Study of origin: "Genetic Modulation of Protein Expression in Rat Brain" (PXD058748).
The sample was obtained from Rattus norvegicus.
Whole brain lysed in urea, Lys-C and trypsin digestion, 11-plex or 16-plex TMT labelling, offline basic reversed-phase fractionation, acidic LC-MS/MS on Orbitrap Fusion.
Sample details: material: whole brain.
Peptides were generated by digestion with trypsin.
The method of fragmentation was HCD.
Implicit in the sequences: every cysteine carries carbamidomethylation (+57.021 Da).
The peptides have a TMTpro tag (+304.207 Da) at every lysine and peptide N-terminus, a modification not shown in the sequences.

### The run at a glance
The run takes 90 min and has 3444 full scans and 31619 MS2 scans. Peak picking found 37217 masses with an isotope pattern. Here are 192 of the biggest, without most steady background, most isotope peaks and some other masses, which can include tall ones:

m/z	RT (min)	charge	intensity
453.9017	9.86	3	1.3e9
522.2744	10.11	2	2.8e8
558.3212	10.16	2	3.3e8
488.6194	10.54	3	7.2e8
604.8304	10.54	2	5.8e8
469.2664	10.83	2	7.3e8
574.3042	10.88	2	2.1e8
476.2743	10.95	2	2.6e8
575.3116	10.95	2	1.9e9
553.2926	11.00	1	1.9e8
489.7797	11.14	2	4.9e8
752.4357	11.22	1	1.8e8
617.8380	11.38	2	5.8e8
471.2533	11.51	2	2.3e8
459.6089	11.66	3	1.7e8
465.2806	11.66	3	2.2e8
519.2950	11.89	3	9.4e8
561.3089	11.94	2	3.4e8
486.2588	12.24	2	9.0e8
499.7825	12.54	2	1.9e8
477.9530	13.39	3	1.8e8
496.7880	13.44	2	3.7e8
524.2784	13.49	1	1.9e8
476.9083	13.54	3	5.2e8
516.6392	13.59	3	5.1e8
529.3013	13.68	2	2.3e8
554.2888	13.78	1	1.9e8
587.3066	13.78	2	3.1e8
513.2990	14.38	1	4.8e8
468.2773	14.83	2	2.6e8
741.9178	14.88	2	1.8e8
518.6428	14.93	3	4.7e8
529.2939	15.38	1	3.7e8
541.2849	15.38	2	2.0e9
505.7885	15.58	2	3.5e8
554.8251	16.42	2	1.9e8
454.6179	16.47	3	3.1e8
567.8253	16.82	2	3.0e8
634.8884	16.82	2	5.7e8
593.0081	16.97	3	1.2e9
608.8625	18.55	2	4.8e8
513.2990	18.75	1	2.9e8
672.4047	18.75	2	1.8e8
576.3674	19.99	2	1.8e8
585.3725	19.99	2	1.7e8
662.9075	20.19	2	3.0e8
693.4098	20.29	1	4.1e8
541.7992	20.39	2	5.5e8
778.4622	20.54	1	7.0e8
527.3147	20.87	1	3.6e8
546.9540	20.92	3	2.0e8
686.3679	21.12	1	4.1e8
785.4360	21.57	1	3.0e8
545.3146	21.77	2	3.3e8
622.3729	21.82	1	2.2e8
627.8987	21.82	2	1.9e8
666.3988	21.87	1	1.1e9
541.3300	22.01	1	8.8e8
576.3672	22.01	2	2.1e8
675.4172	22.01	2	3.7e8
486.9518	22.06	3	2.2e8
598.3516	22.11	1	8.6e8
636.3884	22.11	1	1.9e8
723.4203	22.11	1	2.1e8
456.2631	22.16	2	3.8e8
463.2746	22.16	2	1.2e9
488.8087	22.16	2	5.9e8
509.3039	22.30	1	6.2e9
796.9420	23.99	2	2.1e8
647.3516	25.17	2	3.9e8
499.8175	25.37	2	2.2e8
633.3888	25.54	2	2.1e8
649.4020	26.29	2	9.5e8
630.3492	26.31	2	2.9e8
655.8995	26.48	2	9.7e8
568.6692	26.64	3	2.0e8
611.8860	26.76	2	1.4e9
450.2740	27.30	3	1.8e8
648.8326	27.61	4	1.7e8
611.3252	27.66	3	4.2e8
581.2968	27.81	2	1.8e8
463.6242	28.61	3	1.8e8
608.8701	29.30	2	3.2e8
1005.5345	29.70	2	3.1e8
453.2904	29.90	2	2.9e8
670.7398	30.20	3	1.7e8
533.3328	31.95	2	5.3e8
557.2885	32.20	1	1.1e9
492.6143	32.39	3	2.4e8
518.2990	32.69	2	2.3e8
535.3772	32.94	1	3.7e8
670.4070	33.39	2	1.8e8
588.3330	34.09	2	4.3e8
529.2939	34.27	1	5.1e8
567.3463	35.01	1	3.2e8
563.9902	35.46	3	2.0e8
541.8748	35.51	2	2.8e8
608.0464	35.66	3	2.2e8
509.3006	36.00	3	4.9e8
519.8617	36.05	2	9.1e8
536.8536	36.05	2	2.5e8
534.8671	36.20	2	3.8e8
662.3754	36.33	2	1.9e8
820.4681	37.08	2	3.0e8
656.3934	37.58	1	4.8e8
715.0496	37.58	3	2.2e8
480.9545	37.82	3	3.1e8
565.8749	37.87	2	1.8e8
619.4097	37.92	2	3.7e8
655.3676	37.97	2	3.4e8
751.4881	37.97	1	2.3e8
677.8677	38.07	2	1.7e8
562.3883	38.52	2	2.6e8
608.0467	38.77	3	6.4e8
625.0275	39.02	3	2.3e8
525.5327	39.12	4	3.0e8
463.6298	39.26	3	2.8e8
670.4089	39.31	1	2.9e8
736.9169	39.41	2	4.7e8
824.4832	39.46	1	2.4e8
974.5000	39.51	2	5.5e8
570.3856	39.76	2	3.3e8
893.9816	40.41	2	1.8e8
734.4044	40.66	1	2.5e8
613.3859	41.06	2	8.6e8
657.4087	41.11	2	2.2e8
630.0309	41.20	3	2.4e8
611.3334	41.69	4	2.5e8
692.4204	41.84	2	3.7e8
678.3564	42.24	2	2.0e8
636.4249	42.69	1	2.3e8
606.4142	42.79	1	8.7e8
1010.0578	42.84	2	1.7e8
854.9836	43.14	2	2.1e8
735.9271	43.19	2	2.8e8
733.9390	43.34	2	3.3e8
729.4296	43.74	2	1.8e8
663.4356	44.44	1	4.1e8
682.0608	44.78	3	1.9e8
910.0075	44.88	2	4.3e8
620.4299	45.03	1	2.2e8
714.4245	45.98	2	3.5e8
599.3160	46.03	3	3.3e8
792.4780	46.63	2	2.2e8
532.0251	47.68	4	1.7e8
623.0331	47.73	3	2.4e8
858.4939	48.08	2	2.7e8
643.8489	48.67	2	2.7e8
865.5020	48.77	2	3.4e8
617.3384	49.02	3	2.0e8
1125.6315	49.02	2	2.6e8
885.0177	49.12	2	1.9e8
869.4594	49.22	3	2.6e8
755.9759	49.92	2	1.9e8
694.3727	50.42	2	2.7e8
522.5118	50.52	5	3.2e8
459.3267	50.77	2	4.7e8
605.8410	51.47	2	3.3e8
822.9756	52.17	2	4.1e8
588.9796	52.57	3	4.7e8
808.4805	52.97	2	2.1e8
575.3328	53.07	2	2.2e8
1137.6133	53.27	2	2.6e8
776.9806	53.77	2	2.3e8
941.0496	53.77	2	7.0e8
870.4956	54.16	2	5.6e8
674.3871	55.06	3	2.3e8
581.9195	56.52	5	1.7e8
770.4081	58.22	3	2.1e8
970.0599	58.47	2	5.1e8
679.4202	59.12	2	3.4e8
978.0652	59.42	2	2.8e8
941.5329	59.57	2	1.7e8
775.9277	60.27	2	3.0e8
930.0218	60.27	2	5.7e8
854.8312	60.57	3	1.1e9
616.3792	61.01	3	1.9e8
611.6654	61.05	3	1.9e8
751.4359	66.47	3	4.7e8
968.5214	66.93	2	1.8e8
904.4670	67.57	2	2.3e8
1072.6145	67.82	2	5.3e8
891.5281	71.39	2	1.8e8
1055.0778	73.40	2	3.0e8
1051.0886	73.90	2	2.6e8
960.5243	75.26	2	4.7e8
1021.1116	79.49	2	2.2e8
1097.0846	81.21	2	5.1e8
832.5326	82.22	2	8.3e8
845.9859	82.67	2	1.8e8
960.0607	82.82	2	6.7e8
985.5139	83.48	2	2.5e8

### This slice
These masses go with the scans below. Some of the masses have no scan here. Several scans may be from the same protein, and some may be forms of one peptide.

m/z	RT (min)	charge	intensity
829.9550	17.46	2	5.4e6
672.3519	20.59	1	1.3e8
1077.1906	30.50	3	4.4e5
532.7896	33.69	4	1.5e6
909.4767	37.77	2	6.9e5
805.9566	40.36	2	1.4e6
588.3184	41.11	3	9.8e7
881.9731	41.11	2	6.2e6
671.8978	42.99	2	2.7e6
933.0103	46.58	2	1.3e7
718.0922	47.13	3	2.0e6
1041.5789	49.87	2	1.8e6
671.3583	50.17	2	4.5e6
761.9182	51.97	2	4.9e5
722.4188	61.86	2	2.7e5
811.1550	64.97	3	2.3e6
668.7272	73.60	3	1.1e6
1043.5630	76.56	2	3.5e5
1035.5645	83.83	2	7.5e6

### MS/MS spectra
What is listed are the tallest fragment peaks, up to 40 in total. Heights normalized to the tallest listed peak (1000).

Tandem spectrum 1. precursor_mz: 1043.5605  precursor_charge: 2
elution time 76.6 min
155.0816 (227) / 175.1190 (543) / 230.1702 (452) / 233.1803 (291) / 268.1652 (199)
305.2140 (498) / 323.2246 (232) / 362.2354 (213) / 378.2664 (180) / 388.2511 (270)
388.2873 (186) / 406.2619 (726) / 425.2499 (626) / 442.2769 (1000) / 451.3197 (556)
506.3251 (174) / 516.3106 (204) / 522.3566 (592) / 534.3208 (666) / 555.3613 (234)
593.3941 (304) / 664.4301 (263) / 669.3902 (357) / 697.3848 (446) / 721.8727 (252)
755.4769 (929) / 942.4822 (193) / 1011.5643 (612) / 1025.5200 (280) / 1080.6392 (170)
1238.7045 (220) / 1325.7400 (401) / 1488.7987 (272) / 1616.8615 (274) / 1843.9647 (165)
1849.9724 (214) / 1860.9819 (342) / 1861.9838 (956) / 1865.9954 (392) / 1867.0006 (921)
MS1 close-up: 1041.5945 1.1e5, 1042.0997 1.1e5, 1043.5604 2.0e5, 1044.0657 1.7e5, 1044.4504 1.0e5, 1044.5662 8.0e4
Sequences that fit:
- TQYSSAM[+15.9949]LESLLPGIR, confident, 99%
From: Aminopeptidase (Npepps, F1M9V7)
Interpreted peaks:
m/z 442.28: y4
m/z 755.48: y7
m/z 406.26: b1
m/z 534.32: b2
m/z 425.25: y4-NH3
m/z 1011.56: p-CH4SO^2
m/z 175.12: y1
m/z 305.21: intact tag
m/z 697.38: b3
m/z 1325.74: y13-CH4SO
m/z 669.39: a3
m/z 1025.52: b7-CH4SO
m/z 1616.86: y15-CH4SO
m/z 1488.80: y14-CH4SO
m/z 555.36: y5
m/z 1238.70: y12-CH4SO
m/z 516.31: b2-H2O
m/z 268.17: int(LPG)
m/z 942.48: b6
m/z 378.27: a1
m/z 506.33: a2
m/z 1080.64: y10-CH4SO

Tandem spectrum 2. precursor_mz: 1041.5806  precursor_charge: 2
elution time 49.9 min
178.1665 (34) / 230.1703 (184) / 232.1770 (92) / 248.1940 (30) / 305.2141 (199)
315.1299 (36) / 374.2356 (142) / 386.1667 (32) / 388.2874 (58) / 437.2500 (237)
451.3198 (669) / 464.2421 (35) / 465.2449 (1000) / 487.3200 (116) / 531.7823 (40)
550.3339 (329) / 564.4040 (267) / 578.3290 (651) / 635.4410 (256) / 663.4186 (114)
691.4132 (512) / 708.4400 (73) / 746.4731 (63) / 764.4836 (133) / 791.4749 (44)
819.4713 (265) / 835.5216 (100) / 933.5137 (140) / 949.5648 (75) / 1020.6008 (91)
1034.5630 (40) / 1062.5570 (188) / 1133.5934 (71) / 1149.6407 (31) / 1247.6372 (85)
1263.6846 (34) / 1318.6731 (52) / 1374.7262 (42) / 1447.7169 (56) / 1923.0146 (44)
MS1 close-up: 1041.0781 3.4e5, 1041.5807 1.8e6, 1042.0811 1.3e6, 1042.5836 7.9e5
Sequences that fit:
- CIIQNEANAEALK, confident, 99%
From: RELT-like protein 2 (Rell2, Q5FVJ4)
Interpreted peaks:
m/z 465.24: b1
m/z 451.32: y1
m/z 578.33: b2
m/z 691.41: b3
m/z 550.33: a2
m/z 564.40: y2
m/z 819.47: b4
m/z 635.44: y3
m/z 437.25: a1
m/z 305.21: intact tag
m/z 1062.56: b6
m/z 933.51: b5
m/z 764.48: y4
m/z 663.42: a3
m/z 835.52: y5
m/z 1020.60: y7
m/z 1247.64: b8
m/z 949.56: y6
m/z 1133.59: b7
m/z 746.47: y4-H2O
m/z 1447.72: b10
m/z 1318.67: b9
m/z 791.47: a4
m/z 1374.73: y10-NH3
m/z 1034.56: a6
m/z 315.13: int(NEA)
m/z 1263.68: y9
m/z 386.17: int(EANA)
m/z 1149.64: y8

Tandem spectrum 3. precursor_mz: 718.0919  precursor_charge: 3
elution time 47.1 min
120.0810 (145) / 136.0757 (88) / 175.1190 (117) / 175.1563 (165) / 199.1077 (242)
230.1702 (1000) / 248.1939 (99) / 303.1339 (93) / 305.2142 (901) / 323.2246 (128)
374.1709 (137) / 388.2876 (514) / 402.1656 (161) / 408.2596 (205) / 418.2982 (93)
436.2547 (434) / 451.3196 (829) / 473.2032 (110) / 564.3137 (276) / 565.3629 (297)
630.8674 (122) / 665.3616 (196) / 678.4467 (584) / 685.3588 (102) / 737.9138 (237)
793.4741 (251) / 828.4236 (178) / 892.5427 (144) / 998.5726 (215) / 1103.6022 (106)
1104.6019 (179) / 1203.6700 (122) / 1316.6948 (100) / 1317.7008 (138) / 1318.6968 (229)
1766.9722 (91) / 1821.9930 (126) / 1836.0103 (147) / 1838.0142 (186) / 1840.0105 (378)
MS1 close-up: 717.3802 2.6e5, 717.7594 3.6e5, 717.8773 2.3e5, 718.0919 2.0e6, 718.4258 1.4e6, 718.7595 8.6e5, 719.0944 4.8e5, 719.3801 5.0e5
Sequences that fit:
- MQTYKVDLNK, confident, 99%
From: Succinate dehydrogenase [ubiquinone] iron-sulfur subunit, mitochondrial (Sdhb, P21913)
Interpreted peaks:
m/z 305.21: intact tag
m/z 451.32: y1
m/z 678.45: y3
m/z 436.25: b1
m/z 565.36: y2
m/z 564.31: b2
m/z 793.47: y4
m/z 737.91: b7^2
m/z 408.26: a1
m/z 665.36: b3
m/z 828.42: b4
m/z 892.54: y5
m/z 630.87: b5^2
m/z 136.08: imm. Y

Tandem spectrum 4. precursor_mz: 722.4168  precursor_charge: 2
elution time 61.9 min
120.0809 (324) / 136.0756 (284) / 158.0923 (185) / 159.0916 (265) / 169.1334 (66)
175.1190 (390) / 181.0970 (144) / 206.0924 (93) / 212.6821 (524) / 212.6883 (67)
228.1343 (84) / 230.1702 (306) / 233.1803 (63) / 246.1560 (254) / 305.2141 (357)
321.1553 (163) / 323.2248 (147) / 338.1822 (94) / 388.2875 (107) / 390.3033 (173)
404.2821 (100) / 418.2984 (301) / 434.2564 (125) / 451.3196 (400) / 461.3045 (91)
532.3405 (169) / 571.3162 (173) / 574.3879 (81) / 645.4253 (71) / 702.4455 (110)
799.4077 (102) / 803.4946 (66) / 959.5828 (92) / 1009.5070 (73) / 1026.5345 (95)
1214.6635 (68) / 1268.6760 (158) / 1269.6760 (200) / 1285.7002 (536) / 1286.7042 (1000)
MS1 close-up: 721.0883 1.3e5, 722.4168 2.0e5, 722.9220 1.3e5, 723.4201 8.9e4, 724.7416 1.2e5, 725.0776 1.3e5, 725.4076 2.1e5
Sequences that fit:
- LNLGTVGFYR, confident, 99%
From: Aminopeptidase (Npepps, F1M9V7)
Interpreted peaks:
m/z 175.12: y1
m/z 305.21: intact tag
m/z 120.08: imm. F
m/z 418.30: b1
m/z 136.08: imm. Y
m/z 158.09: y1-NH3
m/z 390.30: a1
m/z 532.34: b2
m/z 321.16: y2-NH3
m/z 702.45: b4
m/z 799.41: y7
m/z 1026.53: y9
m/z 338.18: y2
m/z 959.58: b7
m/z 1009.51: y9-NH3
m/z 645.43: b3
m/z 803.49: b5

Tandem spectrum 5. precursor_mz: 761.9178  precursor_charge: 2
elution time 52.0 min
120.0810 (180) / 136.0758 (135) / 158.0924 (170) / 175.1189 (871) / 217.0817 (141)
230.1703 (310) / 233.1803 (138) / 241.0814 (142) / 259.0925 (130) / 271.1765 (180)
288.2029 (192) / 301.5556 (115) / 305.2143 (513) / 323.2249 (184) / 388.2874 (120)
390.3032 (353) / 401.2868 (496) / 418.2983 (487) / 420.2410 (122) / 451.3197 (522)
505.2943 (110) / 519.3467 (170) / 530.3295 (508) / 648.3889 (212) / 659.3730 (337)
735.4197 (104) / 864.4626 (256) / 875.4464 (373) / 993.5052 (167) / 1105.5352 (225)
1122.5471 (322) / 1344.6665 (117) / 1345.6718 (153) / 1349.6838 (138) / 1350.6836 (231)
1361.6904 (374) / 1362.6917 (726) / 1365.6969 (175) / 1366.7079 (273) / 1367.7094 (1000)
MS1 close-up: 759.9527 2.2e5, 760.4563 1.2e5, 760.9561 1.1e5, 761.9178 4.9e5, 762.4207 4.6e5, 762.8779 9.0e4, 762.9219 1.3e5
Sequences that fit:
- LTESEEELLR, confident, 99%
From: Protein ZNF365 (Znf365, Q5PQS2)
Interpreted peaks:
m/z 175.12: y1
m/z 305.21: intact tag
m/z 530.33: y4
m/z 401.29: y3
m/z 418.30: b1
m/z 875.45: y7
m/z 390.30: a1
m/z 659.37: y5
m/z 1122.55: b7
m/z 864.46: b5
m/z 1105.54: y9
m/z 648.39: b3
m/z 288.20: y2
m/z 271.18: y2-NH3
m/z 519.35: b2
m/z 158.09: y1-NH3
m/z 993.51: b6
m/z 241.08: int(EE-H2O)
m/z 217.08: int(ES)
m/z 259.09: int(EE)
m/z 735.42: b4

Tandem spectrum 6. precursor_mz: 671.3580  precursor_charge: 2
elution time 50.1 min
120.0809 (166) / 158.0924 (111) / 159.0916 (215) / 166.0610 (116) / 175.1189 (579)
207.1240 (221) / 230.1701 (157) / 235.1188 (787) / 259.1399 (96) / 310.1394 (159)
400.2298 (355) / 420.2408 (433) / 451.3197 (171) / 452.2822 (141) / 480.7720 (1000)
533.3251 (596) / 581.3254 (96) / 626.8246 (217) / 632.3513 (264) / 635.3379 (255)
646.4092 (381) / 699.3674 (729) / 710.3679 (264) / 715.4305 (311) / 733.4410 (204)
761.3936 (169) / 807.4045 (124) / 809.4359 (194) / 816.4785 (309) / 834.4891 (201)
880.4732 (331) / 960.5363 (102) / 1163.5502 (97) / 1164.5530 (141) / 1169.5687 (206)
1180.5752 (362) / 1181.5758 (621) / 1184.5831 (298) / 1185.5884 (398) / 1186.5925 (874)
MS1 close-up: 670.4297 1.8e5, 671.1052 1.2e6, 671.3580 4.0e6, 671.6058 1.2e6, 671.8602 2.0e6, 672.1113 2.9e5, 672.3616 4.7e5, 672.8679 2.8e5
Sequences that fit:
- FEEVAWTR, confident, 99%
From: Neuroligin-1 (Nlgn1, Q62765)
Interpreted peaks:
m/z 175.12: y1
m/z 880.47: b5
m/z 710.37: b3
m/z 632.35: y5
m/z 159.09: imm. W
m/z 809.44: b4
m/z 761.39: y6
m/z 120.08: imm. F
m/z 452.28: b1
m/z 158.09: y1-NH3
m/z 259.14: y2-NH3
m/z 581.33: b2

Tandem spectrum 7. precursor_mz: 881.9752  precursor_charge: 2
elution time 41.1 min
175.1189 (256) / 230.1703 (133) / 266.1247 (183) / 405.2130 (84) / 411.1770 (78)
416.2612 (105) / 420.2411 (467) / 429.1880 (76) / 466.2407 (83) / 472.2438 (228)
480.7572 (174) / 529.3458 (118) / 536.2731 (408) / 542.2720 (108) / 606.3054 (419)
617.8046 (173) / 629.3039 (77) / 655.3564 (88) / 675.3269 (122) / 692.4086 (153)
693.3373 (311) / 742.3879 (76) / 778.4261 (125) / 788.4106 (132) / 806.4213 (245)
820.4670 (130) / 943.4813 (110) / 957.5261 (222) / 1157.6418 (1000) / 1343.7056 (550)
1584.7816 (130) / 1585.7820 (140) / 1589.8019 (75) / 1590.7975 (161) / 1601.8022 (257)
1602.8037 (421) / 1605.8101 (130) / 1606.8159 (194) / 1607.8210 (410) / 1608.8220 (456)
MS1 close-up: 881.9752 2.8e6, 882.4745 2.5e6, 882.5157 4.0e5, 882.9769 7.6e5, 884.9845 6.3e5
Sequences that fit:
- DADSIHQYLLQR, confident, 99%
From: Aminopeptidase (Npepps, F1M9V7)
Interpreted peaks:
m/z 1157.64: y9
m/z 1343.71: y11
m/z 420.24: b1
m/z 606.31: b3
m/z 536.27: b7^2
m/z 693.34: b4
m/z 175.12: y1
m/z 806.42: b5
m/z 472.24: b6^2
m/z 957.53: y7
m/z 266.12: int(HQ)
m/z 617.80: b8^2
m/z 692.41: y5
m/z 788.41: b5-H2O
m/z 820.47: y6
m/z 778.43: a5
m/z 675.33: b4-H2O
m/z 529.35: y4
m/z 943.48: b6
m/z 542.27: int(IHQY)
m/z 416.26: y3
m/z 405.21: int(QYL)
m/z 466.24: int(SIHQ)
m/z 429.19: int(HQY)

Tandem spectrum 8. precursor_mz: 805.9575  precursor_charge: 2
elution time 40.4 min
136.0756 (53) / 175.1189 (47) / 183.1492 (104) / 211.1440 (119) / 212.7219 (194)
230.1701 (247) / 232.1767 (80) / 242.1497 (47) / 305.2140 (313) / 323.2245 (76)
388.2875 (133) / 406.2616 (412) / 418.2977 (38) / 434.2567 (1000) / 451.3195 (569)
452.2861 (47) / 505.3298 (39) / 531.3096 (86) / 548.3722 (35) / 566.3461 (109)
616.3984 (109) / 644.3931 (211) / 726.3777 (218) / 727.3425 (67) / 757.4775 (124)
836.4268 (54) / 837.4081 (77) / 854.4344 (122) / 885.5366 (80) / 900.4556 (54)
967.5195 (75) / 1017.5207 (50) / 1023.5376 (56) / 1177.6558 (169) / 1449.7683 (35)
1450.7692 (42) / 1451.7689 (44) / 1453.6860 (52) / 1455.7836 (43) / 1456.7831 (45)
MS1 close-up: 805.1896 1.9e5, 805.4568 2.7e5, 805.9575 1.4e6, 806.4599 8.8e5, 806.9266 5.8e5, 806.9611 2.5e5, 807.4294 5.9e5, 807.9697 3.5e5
Sequences that fit:
- EPLLQCDK, confident, 99%
From: Voltage-dependent calcium channel subunit alpha-2/delta-3 (Cacna2d3, Q8CFG5)
Interpreted peaks:
m/z 434.26: b1
m/z 451.32: y1
m/z 406.26: a1
m/z 305.21: intact tag
m/z 726.38: y3
m/z 644.39: b3
m/z 1177.66: y7
m/z 757.48: b4
m/z 854.43: y4
m/z 211.14: int(PL)
m/z 616.40: a3
m/z 566.35: y2
m/z 183.15: int(PL-CO)
m/z 531.31: b2
m/z 885.54: b5
m/z 837.41: y4-NH3
m/z 967.52: y5
m/z 727.34: int(PLLQCD)
m/z 836.43: y4-H2O
m/z 452.29: int(PLLQ)
m/z 242.15: int(LQ)

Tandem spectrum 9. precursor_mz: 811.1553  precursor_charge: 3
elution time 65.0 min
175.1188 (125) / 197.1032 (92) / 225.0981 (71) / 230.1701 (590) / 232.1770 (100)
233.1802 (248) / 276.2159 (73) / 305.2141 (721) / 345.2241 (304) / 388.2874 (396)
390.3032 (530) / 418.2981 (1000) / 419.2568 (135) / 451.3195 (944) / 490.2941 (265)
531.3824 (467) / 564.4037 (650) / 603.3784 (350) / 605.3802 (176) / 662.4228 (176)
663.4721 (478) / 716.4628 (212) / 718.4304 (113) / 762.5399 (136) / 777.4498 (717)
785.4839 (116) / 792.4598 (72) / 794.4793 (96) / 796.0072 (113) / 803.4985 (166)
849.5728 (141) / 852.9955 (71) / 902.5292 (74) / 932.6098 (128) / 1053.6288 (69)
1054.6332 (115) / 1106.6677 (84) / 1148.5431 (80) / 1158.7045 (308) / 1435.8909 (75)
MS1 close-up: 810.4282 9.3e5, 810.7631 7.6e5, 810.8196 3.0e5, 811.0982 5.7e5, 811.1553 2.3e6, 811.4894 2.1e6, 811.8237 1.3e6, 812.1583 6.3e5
Sequences that fit:
- ILMDKPEM[+15.9949]SVVLK, confident, 99%
From: Aminopeptidase (Npepps, F1M9V7)
Interpreted peaks:
m/z 418.30: b1
m/z 451.32: y1
m/z 305.21: intact tag
m/z 777.45: b4
m/z 564.40: y2
m/z 390.30: a1
m/z 663.47: y3
m/z 531.38: b2
m/z 1158.70: y8-CH4SO
m/z 490.29: y6-NH3^2
m/z 605.38: b5^2
m/z 662.42: b3
m/z 849.57: y5
m/z 762.54: y4
m/z 932.61: y6-CH4SO
m/z 718.43: b7^2
m/z 792.46: int(LMDK)

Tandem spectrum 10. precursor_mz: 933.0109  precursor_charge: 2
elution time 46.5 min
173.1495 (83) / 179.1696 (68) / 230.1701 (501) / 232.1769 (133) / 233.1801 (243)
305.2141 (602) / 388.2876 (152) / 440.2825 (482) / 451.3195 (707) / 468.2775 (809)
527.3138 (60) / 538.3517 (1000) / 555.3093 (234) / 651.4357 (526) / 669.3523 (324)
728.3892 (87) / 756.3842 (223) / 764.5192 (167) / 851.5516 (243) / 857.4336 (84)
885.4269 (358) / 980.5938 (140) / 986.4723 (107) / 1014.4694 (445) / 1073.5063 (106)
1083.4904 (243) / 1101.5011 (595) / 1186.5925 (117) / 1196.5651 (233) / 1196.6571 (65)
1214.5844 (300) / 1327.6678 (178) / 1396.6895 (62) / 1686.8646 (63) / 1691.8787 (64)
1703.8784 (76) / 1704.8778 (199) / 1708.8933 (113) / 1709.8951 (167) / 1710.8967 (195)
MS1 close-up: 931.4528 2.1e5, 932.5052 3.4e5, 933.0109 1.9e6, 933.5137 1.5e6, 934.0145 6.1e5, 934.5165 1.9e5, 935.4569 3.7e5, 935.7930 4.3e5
Sequences that fit:
- YSNSEESLLSK, confident, 99%
From: Phosphatidylinositol 4-kinase alpha (Pi4ka, O08662)
Interpreted peaks:
m/z 538.35: y2
m/z 468.28: b1
m/z 451.32: y1
m/z 305.21: intact tag
m/z 1101.50: b7
m/z 651.44: y3
m/z 440.28: a1
m/z 1014.47: b6
m/z 885.43: b5
m/z 669.35: b3
m/z 1214.58: b8
m/z 851.55: y5
m/z 1083.49: b7-H2O
m/z 555.31: b2
m/z 1196.57: b8-H2O
m/z 756.38: b4
m/z 1327.67: b9
m/z 764.52: y4
m/z 980.59: y6
m/z 1186.59: a8
m/z 986.47: a6
m/z 1073.51: a7
m/z 728.39: a4
m/z 857.43: a5
m/z 1396.69: b10-H2O
m/z 527.31: a2

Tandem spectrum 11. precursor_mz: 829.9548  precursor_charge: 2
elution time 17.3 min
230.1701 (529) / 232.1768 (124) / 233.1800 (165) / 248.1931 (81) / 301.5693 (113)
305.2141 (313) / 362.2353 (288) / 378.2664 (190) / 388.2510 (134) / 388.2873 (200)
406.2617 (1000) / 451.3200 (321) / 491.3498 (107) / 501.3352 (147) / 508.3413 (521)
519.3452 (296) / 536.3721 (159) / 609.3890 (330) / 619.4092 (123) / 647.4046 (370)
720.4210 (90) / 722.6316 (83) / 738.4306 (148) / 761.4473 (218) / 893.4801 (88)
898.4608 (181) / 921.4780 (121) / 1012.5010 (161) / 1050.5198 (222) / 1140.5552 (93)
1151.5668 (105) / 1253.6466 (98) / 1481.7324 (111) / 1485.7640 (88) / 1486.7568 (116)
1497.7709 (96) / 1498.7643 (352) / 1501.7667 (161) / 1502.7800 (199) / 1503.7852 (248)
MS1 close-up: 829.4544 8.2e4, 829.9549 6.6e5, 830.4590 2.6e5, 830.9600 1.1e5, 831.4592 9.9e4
Sequences that fit:
- TLQNCETGK, confident, 99%
From: ADP-ribose glycohydrolase MACROD1 (Macrod1, Q8K4G6)
Interpreted peaks:
m/z 406.26: b1
m/z 508.34: y2
m/z 647.40: b3
m/z 609.39: y3
m/z 451.32: y1
m/z 305.21: intact tag
m/z 519.35: b2
m/z 1050.52: b6
m/z 761.45: b4
m/z 378.27: a1
m/z 898.46: y5
m/z 1012.50: y6
m/z 738.43: y4
m/z 501.34: b2-H2O
m/z 619.41: a3
m/z 921.48: b5
m/z 491.35: a2
m/z 1151.57: b7
m/z 1253.65: y8
m/z 1140.56: y7
m/z 720.42: y4-H2O
m/z 893.48: a5

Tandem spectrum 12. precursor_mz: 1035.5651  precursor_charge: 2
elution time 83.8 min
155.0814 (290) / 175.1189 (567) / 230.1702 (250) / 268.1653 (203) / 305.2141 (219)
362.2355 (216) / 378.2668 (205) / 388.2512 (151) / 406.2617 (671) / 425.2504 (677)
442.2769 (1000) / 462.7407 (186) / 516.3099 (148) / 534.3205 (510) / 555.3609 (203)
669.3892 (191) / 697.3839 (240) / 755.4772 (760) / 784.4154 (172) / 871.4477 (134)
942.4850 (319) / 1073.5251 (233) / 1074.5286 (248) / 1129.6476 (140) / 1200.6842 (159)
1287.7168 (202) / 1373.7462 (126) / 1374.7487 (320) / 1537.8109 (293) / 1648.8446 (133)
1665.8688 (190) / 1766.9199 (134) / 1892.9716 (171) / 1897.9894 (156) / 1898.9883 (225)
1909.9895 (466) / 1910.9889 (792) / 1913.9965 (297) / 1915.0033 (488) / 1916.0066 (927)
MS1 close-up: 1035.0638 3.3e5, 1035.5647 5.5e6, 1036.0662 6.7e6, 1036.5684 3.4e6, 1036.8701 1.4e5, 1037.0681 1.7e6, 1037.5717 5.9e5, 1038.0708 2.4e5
Against scan 1, the neutral mass is about 15.99 Da lighter. Recurring here: that scan's b1, b2, b3, b6, y1, y4, y5 and y7.
Sequences that fit:
- TQYSSAMLESLLPGIR, confident, 99%
From: Aminopeptidase (Npepps, F1M9V7)
Interpreted peaks:
m/z 442.28: y4
m/z 755.48: y7
m/z 425.25: y4-NH3
m/z 406.26: b1
m/z 175.12: y1
m/z 534.32: b2
m/z 942.49: b6
m/z 155.08: int(PG)
m/z 1074.53: b7 iso1
m/z 697.38: b3
m/z 1073.53: b7
m/z 305.21: intact tag
m/z 378.27: a1
m/z 555.36: y5
m/z 268.17: int(LPG)
m/z 669.39: a3
m/z 784.42: b4
m/z 516.31: b2-H2O
m/z 871.45: b5
m/z 1373.75: y13

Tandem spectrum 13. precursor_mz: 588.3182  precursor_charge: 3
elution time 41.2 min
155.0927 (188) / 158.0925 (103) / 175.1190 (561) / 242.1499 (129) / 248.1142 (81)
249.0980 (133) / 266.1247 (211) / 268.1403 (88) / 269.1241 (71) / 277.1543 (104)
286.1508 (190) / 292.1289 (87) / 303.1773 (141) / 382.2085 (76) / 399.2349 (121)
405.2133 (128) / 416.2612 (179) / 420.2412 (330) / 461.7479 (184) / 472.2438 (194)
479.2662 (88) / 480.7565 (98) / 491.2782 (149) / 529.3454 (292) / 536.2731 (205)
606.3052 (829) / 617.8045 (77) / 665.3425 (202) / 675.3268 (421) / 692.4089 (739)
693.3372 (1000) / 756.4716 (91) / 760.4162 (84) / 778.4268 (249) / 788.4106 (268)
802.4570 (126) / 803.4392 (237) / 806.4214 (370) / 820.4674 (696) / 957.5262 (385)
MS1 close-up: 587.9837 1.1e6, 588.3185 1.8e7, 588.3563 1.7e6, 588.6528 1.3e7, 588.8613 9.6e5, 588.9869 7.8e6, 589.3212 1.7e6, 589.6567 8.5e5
Same neutral mass as scan 7, at another charge and at about the same time. The peaks in common include that scan's b7^2, b8^2, y1, y3, y4, y5, y6 and y7.
Sequences that fit:
- DADSIHQYLLQR, confident, 99%
From: Aminopeptidase (Npepps, F1M9V7)
Interpreted peaks:
m/z 693.34: b4
m/z 606.31: b3
m/z 692.41: y5
m/z 820.47: y6
m/z 175.12: y1
m/z 675.33: b4-H2O
m/z 957.53: y7
m/z 806.42: b5
m/z 420.24: b1
m/z 529.35: y4
m/z 788.41: b5-H2O
m/z 778.43: a5
m/z 803.44: y6-NH3
m/z 266.12: int(HQ)
m/z 536.27: b7^2
m/z 665.34: b9-H2O^2
m/z 472.24: b6^2
m/z 286.15: y2-NH3
m/z 416.26: y3
m/z 491.28: b2
m/z 303.18: y2
m/z 242.15: int(LQ)
m/z 405.21: int(QYL)
m/z 399.23: y3-NH3
m/z 277.15: int(YL)
m/z 158.09: y1-NH3
m/z 479.27: y7^2
m/z 292.13: int(QY)
m/z 617.80: b8^2

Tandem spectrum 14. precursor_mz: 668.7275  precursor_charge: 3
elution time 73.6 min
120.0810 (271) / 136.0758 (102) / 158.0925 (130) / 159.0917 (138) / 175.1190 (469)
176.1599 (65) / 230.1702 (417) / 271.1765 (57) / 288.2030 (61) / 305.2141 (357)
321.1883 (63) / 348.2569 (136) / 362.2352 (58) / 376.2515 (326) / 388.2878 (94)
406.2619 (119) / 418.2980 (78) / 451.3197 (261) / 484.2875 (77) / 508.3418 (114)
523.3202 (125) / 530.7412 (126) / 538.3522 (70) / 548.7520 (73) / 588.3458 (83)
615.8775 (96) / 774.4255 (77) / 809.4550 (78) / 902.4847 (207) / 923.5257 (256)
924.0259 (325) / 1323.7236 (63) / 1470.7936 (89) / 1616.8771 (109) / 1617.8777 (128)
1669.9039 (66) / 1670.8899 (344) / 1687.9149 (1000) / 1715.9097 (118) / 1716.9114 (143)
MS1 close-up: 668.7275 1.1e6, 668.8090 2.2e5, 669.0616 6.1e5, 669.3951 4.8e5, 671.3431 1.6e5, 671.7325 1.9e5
Sequences that fit:
- AFFKGAWSNVLR, confident, 99%
From: ADP/ATP translocase 1 (Slc25a4, Q05962) (or a close relative)
Interpreted peaks:
m/z 175.12: y1
m/z 305.21: intact tag
m/z 376.25: b1
m/z 120.08: imm. F
m/z 902.48: y8
m/z 159.09: imm. W
m/z 348.26: a1
m/z 158.09: y1-NH3
m/z 523.32: b2
m/z 615.88: b6^2
m/z 588.35: y5
m/z 809.46: b9^2
m/z 484.29: y4-NH3
m/z 774.43: y6
m/z 288.20: y2
m/z 271.18: y2-NH3

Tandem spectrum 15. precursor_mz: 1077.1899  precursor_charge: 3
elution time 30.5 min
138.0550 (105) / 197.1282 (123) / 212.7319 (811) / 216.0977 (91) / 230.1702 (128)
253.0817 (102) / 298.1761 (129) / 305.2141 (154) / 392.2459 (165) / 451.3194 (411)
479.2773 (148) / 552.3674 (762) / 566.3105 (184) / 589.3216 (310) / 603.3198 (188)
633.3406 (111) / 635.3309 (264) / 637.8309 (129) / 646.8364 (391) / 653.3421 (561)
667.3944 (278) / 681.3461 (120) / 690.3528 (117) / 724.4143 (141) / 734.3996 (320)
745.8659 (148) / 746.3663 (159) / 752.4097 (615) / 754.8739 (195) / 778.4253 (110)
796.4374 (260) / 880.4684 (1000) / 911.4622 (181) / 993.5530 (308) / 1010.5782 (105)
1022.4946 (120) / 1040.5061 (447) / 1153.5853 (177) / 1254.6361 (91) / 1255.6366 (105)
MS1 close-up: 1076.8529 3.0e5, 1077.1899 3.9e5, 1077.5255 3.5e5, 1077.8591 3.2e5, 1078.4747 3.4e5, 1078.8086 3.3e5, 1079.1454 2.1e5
Sequences that fit:
- SSSSVQLM[+15.9949]ESSESTNTTIEDEDTK, fairly confident, 90%
From: a variant or close relative of Calcium/calmodulin-dependent protein kinase type II subunit alpha (Camk2a, P11275)
Interpreted peaks:
m/z 880.47: b6
m/z 552.37: y2
m/z 752.41: b5
m/z 653.34: b4
m/z 1040.51: y6
m/z 451.32: y1
m/z 734.40: b5-H2O
m/z 993.55: b7
m/z 667.39: y3
m/z 635.33: b4-H2O
m/z 796.44: y4
m/z 566.31: b3
m/z 911.46: y5
m/z 1153.59: y7
m/z 392.25: b1
m/z 305.21: intact tag
m/z 479.28: b2
m/z 724.41: a5
m/z 1022.49: y6-H2O
m/z 778.43: y4-H2O
m/z 1255.64: y8 iso1
m/z 216.10: int(TN)
m/z 1254.64: y8

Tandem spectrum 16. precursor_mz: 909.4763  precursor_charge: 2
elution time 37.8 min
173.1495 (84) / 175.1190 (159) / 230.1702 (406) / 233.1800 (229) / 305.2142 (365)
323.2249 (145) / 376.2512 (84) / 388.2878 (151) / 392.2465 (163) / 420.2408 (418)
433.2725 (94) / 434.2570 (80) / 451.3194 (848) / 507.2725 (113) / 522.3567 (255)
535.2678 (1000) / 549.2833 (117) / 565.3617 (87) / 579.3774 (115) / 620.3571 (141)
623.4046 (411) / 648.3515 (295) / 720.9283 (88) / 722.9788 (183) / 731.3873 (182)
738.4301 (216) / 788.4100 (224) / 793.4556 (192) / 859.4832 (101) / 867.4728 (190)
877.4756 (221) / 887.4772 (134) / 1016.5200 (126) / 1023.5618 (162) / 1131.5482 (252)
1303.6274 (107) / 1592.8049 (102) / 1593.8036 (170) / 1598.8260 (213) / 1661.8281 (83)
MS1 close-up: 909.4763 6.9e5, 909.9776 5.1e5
Sequences that fit:
- DDLM[+15.9949]GVEDTAK, confident, 99%
From: Vacuolar protein sorting-associated protein 52 homolog (Vps52, O55166)
Interpreted peaks:
m/z 535.27: b2
m/z 451.32: y1
m/z 420.24: b1
m/z 623.40: y3
m/z 305.21: intact tag
m/z 648.35: b3
m/z 522.36: y2
m/z 1131.55: b8-CH4SO
m/z 788.41: b5-CH4SO
m/z 877.48: p-CH4SO^2
m/z 738.43: y4
m/z 867.47: y5
m/z 731.39: b4-CH4SO
m/z 392.25: a1
m/z 1023.56: y7
m/z 620.36: a3
m/z 887.48: b6-CH4SO
m/z 1016.52: b7-CH4SO
m/z 507.27: a2
m/z 1303.63: b10-CH4SO

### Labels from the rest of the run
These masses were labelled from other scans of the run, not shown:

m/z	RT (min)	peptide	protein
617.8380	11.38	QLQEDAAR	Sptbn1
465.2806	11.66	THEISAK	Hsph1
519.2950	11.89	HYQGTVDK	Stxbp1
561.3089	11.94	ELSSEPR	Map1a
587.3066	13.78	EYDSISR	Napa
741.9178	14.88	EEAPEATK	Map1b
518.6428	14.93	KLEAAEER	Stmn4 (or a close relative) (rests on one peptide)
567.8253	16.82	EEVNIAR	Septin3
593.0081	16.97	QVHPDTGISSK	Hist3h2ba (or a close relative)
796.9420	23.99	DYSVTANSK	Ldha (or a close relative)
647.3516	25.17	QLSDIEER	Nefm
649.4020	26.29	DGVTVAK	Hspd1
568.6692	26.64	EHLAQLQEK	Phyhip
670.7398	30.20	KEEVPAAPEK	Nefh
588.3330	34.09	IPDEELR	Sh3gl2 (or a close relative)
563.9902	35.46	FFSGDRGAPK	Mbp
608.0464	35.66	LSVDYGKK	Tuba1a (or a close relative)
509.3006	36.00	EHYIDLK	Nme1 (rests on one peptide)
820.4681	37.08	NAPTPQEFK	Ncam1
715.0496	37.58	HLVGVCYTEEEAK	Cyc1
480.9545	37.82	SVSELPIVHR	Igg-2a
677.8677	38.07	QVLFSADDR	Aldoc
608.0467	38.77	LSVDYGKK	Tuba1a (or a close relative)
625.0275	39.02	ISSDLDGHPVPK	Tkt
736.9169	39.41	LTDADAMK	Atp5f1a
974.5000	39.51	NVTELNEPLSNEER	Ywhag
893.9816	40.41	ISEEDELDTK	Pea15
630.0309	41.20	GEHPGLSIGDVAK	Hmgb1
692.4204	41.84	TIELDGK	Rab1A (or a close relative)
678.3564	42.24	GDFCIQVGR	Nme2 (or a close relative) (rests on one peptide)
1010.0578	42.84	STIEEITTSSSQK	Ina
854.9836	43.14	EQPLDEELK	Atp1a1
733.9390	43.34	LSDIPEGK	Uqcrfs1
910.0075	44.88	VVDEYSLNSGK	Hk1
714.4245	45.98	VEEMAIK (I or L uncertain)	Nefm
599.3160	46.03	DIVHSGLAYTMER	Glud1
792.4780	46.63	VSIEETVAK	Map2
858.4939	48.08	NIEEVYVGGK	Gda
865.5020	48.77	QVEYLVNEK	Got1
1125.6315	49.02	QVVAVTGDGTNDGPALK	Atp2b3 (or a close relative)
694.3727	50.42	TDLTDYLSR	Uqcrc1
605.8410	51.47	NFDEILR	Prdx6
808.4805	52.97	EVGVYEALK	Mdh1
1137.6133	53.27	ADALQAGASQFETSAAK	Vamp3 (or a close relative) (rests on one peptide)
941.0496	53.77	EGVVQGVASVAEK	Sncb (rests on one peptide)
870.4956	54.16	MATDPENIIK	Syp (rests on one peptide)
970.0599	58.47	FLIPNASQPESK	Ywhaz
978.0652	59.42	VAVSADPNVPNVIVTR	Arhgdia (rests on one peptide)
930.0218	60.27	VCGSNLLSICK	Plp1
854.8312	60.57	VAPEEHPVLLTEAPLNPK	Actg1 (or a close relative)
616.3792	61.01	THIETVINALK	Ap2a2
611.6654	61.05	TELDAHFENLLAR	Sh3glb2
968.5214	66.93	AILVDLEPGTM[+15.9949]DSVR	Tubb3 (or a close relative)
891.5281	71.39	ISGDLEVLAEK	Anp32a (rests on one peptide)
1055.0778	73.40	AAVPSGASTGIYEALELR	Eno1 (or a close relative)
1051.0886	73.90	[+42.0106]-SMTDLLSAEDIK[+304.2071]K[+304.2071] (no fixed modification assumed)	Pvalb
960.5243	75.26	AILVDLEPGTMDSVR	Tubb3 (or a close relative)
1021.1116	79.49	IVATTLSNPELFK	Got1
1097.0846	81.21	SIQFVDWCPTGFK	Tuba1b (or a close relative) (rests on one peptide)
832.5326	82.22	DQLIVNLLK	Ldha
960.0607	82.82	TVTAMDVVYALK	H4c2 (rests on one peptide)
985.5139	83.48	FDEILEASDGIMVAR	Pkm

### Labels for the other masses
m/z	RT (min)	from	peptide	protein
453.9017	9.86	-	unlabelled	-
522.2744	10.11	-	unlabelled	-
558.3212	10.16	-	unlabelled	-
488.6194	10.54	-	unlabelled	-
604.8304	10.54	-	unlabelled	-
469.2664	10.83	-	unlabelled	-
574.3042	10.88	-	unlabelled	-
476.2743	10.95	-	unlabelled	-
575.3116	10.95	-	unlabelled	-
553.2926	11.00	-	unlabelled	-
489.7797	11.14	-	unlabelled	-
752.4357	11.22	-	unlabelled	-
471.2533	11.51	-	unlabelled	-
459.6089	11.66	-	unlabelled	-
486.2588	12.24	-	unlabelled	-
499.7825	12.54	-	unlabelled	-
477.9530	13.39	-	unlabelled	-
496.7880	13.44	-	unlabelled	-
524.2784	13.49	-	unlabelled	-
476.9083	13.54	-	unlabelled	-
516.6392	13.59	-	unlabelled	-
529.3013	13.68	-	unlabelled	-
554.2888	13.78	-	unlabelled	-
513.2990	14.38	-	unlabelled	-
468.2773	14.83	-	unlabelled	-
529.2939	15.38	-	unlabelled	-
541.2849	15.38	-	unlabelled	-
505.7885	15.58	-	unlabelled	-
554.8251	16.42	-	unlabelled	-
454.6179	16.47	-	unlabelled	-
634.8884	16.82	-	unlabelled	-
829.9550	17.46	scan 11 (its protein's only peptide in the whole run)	TLQNCETGK	Macrod1 (rests on one peptide)
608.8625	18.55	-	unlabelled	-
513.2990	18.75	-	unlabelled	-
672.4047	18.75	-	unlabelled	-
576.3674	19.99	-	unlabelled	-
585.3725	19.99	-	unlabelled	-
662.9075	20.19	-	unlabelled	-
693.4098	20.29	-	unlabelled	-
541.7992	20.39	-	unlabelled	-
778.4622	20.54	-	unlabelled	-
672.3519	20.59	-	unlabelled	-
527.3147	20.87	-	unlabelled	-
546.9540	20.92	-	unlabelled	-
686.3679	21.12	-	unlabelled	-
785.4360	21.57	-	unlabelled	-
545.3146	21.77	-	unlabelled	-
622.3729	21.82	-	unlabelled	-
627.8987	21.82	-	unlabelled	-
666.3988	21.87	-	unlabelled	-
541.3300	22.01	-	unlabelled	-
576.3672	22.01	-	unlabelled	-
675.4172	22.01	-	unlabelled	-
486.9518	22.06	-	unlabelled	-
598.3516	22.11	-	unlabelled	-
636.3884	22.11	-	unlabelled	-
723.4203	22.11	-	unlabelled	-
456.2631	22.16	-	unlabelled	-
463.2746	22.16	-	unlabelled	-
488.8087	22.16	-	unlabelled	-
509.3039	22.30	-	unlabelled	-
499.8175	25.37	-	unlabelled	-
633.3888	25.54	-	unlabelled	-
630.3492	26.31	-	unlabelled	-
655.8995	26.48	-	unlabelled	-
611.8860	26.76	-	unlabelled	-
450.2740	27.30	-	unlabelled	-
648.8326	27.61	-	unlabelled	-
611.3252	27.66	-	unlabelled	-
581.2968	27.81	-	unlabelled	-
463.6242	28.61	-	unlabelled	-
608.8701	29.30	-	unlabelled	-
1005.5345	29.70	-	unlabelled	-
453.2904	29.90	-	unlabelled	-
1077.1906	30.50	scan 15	SSSSVQLM[+15.9949]ESSESTNTTIEDEDTK	a variant or close relative of Camk2a
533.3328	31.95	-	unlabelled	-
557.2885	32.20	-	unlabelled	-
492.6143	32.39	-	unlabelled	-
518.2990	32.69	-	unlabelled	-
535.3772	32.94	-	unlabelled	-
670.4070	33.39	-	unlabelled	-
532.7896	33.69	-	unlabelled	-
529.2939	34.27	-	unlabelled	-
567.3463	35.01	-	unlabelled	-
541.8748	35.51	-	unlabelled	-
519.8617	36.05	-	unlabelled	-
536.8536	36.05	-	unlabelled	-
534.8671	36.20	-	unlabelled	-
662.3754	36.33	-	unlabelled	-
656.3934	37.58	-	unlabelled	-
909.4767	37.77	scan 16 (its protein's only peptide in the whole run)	DDLM[+15.9949]GVEDTAK	Vps52 (rests on one peptide)
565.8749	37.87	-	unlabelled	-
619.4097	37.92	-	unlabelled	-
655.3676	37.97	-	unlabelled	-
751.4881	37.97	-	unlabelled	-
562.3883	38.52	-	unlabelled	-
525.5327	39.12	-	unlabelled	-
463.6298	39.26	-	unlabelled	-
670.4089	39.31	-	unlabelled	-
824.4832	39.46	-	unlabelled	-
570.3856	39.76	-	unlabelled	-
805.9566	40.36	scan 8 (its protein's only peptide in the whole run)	EPLLQCDK	Cacna2d3 (rests on one peptide)
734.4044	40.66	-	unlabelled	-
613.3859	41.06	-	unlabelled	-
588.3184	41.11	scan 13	DADSIHQYLLQR	Npepps
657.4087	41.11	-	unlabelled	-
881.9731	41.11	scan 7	DADSIHQYLLQR	Npepps
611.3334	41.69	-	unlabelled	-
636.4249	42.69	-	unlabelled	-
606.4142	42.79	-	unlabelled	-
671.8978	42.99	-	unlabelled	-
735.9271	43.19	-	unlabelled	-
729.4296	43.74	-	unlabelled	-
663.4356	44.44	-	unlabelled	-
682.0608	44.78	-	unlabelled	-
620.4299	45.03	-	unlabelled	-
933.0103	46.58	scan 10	YSNSEESLLSK	Pi4ka
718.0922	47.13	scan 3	MQTYKVDLNK	Sdhb
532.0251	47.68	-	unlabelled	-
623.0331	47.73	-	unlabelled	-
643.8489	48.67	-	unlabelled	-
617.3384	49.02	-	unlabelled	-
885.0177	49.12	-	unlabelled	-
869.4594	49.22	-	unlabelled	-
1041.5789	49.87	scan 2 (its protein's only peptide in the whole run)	CIIQNEANAEALK	Rell2 (rests on one peptide)
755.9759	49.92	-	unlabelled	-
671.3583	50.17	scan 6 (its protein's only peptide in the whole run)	FEEVAWTR	Nlgn1 (rests on one peptide)
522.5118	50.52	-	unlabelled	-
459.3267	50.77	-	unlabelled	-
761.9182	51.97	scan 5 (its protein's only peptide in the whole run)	LTESEEELLR	Znf365 (rests on one peptide)
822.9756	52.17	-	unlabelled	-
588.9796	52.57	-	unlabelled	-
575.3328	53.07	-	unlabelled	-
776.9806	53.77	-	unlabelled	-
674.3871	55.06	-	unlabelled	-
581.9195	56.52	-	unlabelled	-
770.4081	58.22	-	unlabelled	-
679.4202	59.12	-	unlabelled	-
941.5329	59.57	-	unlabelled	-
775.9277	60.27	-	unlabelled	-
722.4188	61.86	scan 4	LNLGTVGFYR	Npepps
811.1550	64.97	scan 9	ILMDKPEM[+15.9949]SVVLK	Npepps
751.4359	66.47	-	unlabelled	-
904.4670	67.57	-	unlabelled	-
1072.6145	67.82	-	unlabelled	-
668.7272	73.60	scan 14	AFFKGAWSNVLR	Slc25a4 (or a close relative)
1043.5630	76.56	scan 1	TQYSSAM[+15.9949]LESLLPGIR	Npepps
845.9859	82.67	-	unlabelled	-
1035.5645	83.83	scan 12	TQYSSAMLESLLPGIR	Npepps

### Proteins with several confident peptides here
- Scans 1, 4, 7, 9, 12 and 13: 4 peptides of Aminopeptidase (Npepps, F1M9V7). These scans cover residues 560-572, 582-607 and 902-913 of its 920 residues.